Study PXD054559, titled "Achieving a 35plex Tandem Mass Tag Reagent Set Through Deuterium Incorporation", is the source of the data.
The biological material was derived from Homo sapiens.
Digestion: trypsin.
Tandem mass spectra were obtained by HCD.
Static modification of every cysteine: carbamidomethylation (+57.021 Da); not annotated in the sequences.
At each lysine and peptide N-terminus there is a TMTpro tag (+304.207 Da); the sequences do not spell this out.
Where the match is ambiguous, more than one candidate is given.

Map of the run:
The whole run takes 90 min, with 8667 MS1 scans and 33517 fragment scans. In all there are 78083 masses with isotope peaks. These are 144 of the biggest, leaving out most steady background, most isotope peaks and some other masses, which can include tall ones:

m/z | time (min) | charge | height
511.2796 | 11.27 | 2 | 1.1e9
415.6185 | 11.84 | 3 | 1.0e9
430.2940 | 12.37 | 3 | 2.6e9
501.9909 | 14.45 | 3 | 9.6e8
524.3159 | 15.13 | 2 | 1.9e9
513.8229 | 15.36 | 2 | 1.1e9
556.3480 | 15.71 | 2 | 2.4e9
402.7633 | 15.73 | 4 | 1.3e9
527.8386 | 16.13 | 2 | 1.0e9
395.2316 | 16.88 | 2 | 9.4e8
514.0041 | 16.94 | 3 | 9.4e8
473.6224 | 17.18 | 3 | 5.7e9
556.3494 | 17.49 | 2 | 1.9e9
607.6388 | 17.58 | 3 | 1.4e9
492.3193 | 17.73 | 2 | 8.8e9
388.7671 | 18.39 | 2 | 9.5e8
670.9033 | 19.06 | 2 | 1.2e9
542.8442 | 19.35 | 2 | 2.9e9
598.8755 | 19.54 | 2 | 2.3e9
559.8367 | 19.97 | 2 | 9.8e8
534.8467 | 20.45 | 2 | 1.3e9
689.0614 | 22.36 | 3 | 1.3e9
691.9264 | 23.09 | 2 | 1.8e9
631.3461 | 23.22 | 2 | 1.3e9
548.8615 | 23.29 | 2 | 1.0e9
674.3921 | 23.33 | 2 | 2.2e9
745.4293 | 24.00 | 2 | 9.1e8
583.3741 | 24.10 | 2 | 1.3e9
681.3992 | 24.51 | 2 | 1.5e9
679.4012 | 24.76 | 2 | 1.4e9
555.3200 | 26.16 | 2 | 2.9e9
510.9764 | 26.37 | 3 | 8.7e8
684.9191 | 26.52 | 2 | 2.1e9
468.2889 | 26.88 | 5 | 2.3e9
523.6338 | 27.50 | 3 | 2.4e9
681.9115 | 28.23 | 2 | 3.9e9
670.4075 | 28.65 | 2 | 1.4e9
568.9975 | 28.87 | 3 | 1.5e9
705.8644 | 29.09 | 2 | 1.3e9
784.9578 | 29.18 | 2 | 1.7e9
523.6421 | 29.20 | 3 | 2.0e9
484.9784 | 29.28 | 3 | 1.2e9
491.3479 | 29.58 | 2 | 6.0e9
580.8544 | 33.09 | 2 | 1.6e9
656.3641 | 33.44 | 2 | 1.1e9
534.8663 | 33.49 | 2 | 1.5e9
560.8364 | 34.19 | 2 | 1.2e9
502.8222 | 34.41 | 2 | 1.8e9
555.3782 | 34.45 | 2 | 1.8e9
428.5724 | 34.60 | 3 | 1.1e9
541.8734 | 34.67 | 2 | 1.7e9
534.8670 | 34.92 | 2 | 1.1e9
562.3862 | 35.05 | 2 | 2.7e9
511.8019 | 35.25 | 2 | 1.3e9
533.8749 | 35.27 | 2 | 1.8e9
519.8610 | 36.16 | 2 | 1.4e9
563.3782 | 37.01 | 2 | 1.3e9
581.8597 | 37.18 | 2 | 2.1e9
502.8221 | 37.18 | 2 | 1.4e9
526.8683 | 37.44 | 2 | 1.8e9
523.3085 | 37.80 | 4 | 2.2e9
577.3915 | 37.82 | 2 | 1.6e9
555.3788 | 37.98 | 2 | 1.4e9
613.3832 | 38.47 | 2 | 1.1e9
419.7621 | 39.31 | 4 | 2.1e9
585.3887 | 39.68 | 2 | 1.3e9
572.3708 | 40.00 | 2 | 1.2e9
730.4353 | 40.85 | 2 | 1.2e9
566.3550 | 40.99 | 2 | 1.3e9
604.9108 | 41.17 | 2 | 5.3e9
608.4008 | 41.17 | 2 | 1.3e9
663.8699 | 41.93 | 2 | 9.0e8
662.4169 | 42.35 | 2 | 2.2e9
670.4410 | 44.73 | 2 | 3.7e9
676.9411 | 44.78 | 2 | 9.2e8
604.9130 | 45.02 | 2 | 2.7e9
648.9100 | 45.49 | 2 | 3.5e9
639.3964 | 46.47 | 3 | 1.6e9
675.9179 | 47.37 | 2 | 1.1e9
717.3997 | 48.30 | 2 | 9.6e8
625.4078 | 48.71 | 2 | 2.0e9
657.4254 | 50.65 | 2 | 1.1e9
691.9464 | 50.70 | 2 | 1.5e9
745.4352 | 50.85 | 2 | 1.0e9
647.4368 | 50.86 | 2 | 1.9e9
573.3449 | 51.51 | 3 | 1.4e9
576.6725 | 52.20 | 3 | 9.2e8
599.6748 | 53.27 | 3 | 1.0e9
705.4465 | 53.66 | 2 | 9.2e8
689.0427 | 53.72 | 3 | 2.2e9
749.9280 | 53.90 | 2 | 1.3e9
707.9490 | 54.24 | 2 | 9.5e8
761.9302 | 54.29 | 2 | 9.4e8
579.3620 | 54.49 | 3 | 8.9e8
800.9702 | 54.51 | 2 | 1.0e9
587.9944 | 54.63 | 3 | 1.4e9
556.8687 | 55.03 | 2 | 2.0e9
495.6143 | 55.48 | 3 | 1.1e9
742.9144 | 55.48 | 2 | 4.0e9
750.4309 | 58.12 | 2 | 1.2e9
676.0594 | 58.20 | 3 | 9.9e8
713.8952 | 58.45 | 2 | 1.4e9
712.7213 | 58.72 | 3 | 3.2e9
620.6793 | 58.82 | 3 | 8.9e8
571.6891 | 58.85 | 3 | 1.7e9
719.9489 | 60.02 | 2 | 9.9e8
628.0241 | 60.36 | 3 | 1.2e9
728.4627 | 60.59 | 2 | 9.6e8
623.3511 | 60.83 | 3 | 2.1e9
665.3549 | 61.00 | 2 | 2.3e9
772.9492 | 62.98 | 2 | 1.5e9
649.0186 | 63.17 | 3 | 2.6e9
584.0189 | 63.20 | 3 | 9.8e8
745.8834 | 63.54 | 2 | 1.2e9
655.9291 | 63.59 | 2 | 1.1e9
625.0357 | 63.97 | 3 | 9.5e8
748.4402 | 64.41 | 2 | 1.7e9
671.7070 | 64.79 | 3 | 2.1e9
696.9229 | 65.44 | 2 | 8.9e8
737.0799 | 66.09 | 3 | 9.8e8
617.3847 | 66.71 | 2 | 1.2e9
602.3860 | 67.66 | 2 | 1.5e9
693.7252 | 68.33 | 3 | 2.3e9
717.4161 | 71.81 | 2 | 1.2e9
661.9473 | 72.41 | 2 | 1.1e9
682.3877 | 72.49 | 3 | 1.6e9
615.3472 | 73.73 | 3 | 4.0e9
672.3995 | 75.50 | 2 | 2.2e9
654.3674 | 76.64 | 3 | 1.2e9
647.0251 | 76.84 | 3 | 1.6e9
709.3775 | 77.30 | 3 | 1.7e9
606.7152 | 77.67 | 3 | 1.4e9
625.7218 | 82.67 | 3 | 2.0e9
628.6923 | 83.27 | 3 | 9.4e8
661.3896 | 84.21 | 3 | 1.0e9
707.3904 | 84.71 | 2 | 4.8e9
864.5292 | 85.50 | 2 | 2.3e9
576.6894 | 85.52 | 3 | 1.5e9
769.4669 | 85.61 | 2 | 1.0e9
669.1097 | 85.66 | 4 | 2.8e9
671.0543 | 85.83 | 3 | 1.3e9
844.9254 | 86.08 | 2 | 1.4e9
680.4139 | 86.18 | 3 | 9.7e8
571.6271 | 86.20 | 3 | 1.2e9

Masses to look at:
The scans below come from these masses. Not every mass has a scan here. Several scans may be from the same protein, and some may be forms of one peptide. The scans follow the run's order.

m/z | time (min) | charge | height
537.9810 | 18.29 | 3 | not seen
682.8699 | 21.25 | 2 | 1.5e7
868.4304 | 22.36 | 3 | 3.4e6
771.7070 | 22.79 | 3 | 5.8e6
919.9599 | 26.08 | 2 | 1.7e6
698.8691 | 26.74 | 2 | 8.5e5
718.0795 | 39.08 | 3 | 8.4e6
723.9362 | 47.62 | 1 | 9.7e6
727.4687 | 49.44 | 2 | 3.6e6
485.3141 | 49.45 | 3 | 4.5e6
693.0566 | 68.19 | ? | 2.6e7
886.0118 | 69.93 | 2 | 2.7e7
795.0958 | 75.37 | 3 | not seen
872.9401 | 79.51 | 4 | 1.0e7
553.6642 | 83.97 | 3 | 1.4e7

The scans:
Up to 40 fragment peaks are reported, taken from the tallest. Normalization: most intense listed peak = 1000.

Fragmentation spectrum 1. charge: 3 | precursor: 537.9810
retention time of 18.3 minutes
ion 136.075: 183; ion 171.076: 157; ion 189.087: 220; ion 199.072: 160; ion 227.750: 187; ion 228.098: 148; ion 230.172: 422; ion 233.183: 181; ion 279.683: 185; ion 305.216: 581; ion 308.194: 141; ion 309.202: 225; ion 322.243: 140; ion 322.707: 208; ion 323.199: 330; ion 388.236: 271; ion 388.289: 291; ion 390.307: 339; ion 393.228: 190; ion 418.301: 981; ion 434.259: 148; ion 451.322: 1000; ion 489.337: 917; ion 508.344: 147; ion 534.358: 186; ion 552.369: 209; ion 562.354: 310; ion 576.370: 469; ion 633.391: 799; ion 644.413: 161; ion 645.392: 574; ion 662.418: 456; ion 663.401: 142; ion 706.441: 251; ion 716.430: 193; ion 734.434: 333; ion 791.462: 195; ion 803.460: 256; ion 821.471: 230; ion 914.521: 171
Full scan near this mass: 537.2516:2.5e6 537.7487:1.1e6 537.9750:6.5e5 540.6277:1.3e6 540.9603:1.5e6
Labelled peaks:
y1	451.322
y2	508.344
y4	734.434
y5	821.471
b1	434.259
b4	791.462
y4-H2O	716.430
y5-H2O	803.460
intact tag	305.216
Assignment: EILMSEPGK (confident)
Source protein: Transient receptor potential cation channel subfamily M member 3 (TRPM3, Q9HCF6) (or a close relative)

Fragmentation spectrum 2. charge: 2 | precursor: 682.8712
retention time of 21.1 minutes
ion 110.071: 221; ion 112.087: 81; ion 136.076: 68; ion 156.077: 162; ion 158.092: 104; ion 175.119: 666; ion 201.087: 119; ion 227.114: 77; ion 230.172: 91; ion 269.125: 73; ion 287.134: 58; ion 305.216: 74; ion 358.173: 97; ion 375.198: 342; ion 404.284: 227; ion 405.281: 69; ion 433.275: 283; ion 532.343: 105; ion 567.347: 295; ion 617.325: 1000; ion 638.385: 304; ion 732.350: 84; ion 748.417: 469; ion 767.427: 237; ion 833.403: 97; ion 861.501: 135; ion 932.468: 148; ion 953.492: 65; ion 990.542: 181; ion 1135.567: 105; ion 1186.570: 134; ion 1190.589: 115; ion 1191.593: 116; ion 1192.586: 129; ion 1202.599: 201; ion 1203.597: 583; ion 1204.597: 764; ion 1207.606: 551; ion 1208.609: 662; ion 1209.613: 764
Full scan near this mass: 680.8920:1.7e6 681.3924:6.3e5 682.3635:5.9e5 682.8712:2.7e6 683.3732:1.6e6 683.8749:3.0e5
Labelled peaks:
y1	175.119
y3	375.198
y5	617.325
y6	732.350
y7	833.403
y8	932.468
b1	433.275
b2	532.343
b4	748.417
b5	861.501
b6	990.542
y1-NH3	158.092
y2-NH3	287.134
y3-NH3	358.173
a1	405.281
imm(R-NH3)	112.087
intact tag	305.216
Assignment: QVTDLEAER (confident)
Source protein: TNFAIP3-interacting protein 1 (TNIP1, Q15025)

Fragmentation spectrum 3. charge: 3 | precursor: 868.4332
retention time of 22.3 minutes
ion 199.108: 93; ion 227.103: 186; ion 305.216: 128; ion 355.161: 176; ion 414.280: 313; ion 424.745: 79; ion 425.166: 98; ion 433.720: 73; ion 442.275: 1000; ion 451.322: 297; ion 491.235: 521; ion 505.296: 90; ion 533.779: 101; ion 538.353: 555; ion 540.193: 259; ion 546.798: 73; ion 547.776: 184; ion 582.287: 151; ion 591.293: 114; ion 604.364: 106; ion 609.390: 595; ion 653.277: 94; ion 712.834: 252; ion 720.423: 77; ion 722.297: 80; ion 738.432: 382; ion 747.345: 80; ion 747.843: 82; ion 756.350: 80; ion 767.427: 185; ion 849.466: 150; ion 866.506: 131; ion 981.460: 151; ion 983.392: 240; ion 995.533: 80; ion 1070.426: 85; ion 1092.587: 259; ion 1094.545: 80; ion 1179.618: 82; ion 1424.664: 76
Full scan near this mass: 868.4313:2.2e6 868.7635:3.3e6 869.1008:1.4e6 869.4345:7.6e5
Labelled peaks:
y1	451.322
y2	538.353
y3	609.390
y4	738.432
y6	995.533
y7	1092.587
y7++	546.798
y8	1179.618
b1	442.275
b5++	433.720
b6	981.460
b6++	491.235
b7	1094.545
b7++	547.776
b8++	591.293
b10	1424.664
b10++	712.834
b11++	756.350
y4-H2O	720.423
y5-NH3	849.466
y5-H2O++	424.745
b8-H2O++	582.287
b11-H2O++	747.345
b11-NH3++	747.843
a1	414.280
PE-CO internal	199.108
PE internal	227.103
PEQ internal	355.161
PPDD internal	425.166
PPDDD internal	540.193
PPDDDL internal	653.277
intact tag	305.216
Assignment: HPPDDDLSQDSPEQEASK (confident)
Source protein: Forkhead box protein J2 (FOXJ2, Q9P0K8)

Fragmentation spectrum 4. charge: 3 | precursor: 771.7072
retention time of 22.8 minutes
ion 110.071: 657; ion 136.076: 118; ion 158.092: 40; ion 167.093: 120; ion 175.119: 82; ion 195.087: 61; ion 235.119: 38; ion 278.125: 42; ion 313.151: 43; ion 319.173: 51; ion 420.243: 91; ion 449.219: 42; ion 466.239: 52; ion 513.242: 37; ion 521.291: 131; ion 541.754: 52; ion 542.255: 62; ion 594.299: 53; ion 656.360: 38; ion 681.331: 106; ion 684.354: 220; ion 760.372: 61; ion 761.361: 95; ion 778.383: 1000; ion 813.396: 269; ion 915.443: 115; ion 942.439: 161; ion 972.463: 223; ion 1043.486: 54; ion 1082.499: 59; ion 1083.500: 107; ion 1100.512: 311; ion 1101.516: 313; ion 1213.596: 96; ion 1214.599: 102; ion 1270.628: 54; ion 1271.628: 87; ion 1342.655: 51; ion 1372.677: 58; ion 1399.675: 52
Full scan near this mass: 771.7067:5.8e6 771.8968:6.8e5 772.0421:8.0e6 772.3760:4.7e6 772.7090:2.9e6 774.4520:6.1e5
Labelled peaks:
y1	175.119
y3	319.173
y4	466.239
y5	594.299
y6	681.331
y7	778.383
y8	915.443
y9	972.463
y12	1270.628
b1	420.243
b2	521.291
b3	684.354
b4	813.396
b5	942.439
b6	1043.486
b7	1100.512
b8	1213.596
y1-NH3	158.092
y4-NH3	449.219
y7-H2O	760.372
y7-NH3	761.361
y10-NH3	1083.500
y10-NH3++	542.255
b7-H2O	1082.499
a3	656.360
GH-CO internal	167.093
GH internal	195.087
HP internal	235.119
PSQ internal	313.151
imm(H)	110.071
imm(Y)	136.076
b7 isotope	1101.516
b8 isotope	1214.599
Assignment: DTYEETGLQGHPSQFSGR (confident)
Source protein: Ribonuclease P protein subunit p40 (RPP40, O75818)

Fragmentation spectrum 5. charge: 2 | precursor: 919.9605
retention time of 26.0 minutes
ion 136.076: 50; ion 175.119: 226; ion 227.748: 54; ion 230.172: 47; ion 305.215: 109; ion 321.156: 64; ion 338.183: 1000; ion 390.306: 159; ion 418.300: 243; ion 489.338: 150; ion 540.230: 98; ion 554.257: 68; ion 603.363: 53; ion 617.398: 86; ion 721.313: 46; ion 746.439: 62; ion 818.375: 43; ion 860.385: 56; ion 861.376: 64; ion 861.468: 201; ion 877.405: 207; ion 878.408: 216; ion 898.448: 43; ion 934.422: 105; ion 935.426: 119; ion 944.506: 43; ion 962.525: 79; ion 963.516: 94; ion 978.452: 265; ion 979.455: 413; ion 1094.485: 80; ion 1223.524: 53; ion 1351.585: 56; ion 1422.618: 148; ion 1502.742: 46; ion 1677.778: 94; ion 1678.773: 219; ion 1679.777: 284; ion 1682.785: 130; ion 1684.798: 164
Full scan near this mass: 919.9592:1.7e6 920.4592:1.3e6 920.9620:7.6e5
Labelled peaks:
y1	175.119
y2	338.183
y4	554.257
y7	877.405
y8	978.452
b1	418.300
b2	489.338
b3	617.398
b4	746.439
b5	861.468
b6	962.525
y2-NH3	321.156
y7-NH3	860.385
b6-H2O	944.506
a1	390.306
PPETD internal	540.230
imm(Y)	136.076
intact tag	305.215
y7 isotope	878.408
Assignment: LAQEDTPPETDYR (confident)
Source protein: Ubiquitin carboxyl-terminal hydrolase 25 (USP25, Q9UHP3)

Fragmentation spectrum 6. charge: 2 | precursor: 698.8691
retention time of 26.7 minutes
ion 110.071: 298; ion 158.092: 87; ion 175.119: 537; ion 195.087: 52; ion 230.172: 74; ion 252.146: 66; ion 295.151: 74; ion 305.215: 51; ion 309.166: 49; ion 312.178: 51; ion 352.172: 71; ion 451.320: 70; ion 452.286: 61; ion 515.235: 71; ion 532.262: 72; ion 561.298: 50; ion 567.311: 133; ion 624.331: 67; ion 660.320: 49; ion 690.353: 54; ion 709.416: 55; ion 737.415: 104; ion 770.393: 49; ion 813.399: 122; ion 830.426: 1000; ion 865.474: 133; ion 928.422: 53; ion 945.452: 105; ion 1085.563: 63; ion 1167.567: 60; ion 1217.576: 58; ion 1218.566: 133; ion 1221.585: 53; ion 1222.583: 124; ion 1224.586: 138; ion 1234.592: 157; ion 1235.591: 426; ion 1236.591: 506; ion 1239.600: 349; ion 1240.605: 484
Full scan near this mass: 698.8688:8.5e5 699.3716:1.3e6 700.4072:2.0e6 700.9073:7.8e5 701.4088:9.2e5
Labelled peaks:
y1	175.119
y2	312.178
y4	532.262
y5	660.320
y7	830.426
y8	945.452
b1	452.286
b2	567.311
b3	624.331
b4	737.415
b5	865.474
b7	1085.563
y1-NH3	158.092
y2-NH3	295.151
y3-NH3	352.172
y4-NH3	515.235
y7-NH3	813.399
y8-NH3	928.422
a4	709.416
parent-NH3++	690.353
GH internal	195.087
imm(H)	110.071
intact tag	305.215
Assignment: FDGLQYGHR (confident)
Source protein: Glutamyl-tRNA(Gln) amidotransferase subunit A, mitochondrial (QRSL1, Q9H0R6)

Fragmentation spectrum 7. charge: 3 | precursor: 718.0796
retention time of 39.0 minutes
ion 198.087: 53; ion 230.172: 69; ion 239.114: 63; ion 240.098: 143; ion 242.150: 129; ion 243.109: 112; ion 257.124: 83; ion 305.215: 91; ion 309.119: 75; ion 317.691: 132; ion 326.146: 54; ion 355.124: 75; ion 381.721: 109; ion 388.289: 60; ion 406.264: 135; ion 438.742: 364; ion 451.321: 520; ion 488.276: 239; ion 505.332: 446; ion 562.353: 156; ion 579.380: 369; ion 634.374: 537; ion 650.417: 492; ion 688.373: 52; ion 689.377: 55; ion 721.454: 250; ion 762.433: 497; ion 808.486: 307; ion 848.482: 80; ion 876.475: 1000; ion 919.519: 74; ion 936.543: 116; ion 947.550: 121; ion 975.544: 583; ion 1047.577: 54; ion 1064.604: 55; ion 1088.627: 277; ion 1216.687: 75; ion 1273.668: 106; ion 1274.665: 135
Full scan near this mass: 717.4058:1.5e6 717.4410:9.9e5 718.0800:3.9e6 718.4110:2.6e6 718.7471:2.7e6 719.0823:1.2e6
Labelled peaks:
y1	451.321
y2	579.380
y3	650.417
y4	721.454
y5	808.486
y6	936.543
y7	1064.604
b1	406.264
b2	505.332
b3	634.374
b4	762.433
b5	876.475
b6	975.544
b7	1088.627
b8	1216.687
y2-NH3	562.353
y6-NH3	919.519
y7-NH3	1047.577
a5	848.482
a6	947.550
LQ internal	242.150
QN internal	243.109
QQ internal	257.124
intact tag	305.215
Assignment: TVEQNVLQQSAAQK (confident)
Source protein: Ubiquitin carboxyl-terminal hydrolase 25 (USP25, Q9UHP3)

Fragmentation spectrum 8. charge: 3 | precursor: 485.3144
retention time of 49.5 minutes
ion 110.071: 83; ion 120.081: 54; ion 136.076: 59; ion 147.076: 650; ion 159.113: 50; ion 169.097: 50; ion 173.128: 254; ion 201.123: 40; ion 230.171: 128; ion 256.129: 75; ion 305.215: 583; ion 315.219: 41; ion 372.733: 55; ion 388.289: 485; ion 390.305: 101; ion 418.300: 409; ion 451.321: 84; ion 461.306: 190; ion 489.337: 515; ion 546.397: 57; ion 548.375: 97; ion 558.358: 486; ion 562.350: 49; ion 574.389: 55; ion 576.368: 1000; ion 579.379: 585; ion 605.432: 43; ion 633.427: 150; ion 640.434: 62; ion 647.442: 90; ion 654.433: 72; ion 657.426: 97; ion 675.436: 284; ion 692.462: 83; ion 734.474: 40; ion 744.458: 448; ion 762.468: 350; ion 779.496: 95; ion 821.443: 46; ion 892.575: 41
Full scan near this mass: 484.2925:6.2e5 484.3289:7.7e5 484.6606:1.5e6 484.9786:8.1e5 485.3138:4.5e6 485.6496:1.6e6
Labelled peaks:
y1	147.076
y2	579.379
y3	692.462
y4	779.496
b1	418.300
b2	489.337
b3	576.368
b4	675.436
b5	762.468
b7++	654.433
y2-NH3	562.350
b3-H2O	558.358
b4-H2O	657.426
b5-H2O	744.458
a1	390.305
a3	548.375
a4	647.442
a5	734.474
SL-CO internal	173.128
SL internal	201.123
LK internal	546.397
SLK internal	633.427
intact tag	305.215
Assignment: LASVSLKQ (confident)
Source protein: Glutamyl-tRNA(Gln) amidotransferase subunit A, mitochondrial (QRSL1, Q9H0R6)

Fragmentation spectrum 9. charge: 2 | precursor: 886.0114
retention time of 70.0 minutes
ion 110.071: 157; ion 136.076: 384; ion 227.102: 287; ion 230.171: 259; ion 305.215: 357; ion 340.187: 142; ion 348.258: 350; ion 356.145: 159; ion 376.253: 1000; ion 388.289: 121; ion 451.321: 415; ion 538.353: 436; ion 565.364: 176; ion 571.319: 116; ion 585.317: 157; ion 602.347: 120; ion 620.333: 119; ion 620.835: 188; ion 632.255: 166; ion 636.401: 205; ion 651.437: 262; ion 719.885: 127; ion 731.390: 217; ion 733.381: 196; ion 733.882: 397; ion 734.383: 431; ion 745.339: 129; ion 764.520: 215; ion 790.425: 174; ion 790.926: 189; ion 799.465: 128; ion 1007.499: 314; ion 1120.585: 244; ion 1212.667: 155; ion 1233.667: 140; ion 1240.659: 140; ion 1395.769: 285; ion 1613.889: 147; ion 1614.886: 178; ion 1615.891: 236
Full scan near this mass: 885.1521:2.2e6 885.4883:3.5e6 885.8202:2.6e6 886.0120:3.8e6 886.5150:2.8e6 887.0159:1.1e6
Labelled peaks:
y1	451.321
y2	538.353
y3	651.437
y4	764.520
y9	1395.769
b1	376.253
b3	602.347
b4	731.390
b6	1007.499
b7	1120.585
b8	1233.667
a1	348.258
PE internal	227.102
PEE internal	356.145
PEEFE internal	632.255
PEEFEL internal	745.339
intact tag	305.215
Assignment: APEEFELLSK (confident)
Source protein: Trimethyllysine dioxygenase, mitochondrial (TMLHE, Q9NVH6)

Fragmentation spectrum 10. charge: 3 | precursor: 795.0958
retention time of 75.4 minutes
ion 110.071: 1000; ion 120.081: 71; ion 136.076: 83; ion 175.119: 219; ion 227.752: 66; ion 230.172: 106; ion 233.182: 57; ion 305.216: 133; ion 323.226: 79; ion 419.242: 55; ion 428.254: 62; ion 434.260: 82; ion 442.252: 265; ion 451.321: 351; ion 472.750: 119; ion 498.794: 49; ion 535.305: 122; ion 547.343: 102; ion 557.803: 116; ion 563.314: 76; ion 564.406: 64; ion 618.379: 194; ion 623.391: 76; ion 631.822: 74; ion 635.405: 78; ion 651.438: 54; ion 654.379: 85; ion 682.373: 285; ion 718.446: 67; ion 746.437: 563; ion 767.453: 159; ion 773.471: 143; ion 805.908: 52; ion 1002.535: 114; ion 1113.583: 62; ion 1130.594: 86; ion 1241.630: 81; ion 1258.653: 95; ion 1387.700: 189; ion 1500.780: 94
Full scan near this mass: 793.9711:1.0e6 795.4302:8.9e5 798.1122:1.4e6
Labelled peaks:
y1	175.119
y3	419.242
y6	773.471
y8	1002.535
y9	1130.594
y10	1258.653
y11	1387.700
y12	1500.780
b1	434.260
b2	547.343
b3	618.379
b4	746.437
b5++	442.252
b6++	498.794
b7++	563.314
b11++	805.908
y9-NH3	1113.583
y10-NH3	1241.630
b9-H2O++	682.373
a4	718.446
imm(H)	110.071
intact tag	305.216
Assignment: EIAQHLEQQNDLLQMIR (confident)
Source protein: Nuclear apoptosis-inducing factor 1 (NAIF1, Q69YI7)

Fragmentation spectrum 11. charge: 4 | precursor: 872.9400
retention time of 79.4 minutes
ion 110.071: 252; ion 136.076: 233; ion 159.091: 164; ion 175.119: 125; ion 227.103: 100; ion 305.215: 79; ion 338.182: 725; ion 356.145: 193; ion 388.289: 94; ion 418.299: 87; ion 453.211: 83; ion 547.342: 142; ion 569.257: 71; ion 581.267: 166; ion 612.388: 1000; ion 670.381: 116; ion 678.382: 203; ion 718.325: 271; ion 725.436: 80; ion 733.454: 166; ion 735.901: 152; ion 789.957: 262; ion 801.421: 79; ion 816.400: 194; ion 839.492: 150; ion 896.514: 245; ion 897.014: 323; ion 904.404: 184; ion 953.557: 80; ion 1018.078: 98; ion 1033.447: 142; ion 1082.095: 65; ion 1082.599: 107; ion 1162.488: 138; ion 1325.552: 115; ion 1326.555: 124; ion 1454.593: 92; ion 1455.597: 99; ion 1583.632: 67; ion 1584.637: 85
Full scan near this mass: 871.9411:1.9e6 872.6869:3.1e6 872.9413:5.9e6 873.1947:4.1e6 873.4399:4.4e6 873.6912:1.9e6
Labelled peaks:
y1	175.119
y2	338.182
y3	453.211
y4	581.267
y5	718.325
y6	904.404
y7	1033.447
y8	1162.488
y9	1325.552
y10	1454.593
y11	1583.632
b1	418.299
b2	547.342
b3	678.382
b5++	612.388
b7++	725.436
b8++	789.957
b9++	839.492
b10++	896.514
b13++	1082.095
PE internal	227.103
PEE internal	356.145
PEEVN internal	569.257
imm(H)	110.071
imm(Y)	136.076
imm(W)	159.091
intact tag	305.215
b10++ isotope	897.014
b13++ isotope	1082.599
y9 isotope	1326.555
y10 isotope	1455.597
y11 isotope	1584.637
Assignment: LEMIKPEEVNLEEYEEWHQDYR picked at isotope +1 (probable)
Source protein: Ubiquitin carboxyl-terminal hydrolase 25 (USP25, Q9UHP3)

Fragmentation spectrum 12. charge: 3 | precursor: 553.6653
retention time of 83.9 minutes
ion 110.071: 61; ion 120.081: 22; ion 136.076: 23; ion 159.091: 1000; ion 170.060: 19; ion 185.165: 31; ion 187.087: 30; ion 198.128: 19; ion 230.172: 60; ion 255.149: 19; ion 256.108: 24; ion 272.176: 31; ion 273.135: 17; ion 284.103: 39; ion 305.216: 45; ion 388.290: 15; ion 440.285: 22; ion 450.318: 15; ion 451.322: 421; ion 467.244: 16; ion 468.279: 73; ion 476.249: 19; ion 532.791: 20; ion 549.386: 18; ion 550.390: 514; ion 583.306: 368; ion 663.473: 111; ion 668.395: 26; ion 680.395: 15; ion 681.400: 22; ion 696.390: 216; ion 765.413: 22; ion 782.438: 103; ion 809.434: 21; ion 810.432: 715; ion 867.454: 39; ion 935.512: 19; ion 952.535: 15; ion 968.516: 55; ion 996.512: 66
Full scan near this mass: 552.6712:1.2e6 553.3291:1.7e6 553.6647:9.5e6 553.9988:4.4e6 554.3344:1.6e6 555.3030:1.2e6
Labelled peaks:
y1	451.322
y2	550.390
y3	663.473
b1	468.279
b2	583.306
b3	696.390
b4	810.432
b5	996.512
a1	440.285
a3	668.395
a4	782.438
a5	968.516
imm(Y)	136.076
imm(W)	159.091
intact tag	305.216
Assignment: YDLNWLVK (confident)
Source protein: Trimethyllysine dioxygenase, mitochondrial (TMLHE, Q9NVH6)

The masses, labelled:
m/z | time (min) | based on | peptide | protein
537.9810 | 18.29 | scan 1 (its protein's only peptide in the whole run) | EILMSEPGK | TRPM3 (or a close relative) (rests on one peptide)
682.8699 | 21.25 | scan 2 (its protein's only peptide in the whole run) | QVTDLEAER | TNIP1 (rests on one peptide)
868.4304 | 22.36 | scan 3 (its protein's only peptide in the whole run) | HPPDDDLSQDSPEQEASK | FOXJ2 (rests on one peptide)
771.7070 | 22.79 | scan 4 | DTYEETGLQGHPSQFSGR | RPP40
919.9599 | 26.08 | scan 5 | LAQEDTPPETDYR | USP25
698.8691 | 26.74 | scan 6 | FDGLQYGHR | QRSL1
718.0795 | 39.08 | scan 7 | TVEQNVLQQSAAQK | USP25
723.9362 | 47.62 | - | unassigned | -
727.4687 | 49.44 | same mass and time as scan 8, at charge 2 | LASVSLKQ | QRSL1
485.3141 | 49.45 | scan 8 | LASVSLKQ | QRSL1
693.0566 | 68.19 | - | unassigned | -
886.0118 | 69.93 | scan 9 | APEEFELLSK | TMLHE
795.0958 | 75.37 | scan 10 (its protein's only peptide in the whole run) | EIAQHLEQQNDLLQMIR | NAIF1 (rests on one peptide)
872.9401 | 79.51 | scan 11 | LEMIKPEEVNLEEYEEWHQDYR picked at isotope +1 | USP25
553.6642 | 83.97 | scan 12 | YDLNWLVK | TMLHE

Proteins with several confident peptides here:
- Scans 5, 7 and 11: 3 peptides of Ubiquitin carboxyl-terminal hydrolase 25 (USP25, Q9UHP3). These scans cover residues 2-15, 791-803 and 851-872 of its 1055 residues.
- Scans 6 and 8: 2 peptides of Glutamyl-tRNA(Gln) amidotransferase subunit A, mitochondrial (QRSL1, Q9H0R6). These scans cover residues 342-350 and 521-528 of its 528 residues.
- Scans 9 and 12: 2 peptides of Trimethyllysine dioxygenase, mitochondrial (TMLHE, Q9NVH6). These scans cover residues 128-135 and 285-294 of its 421 residues.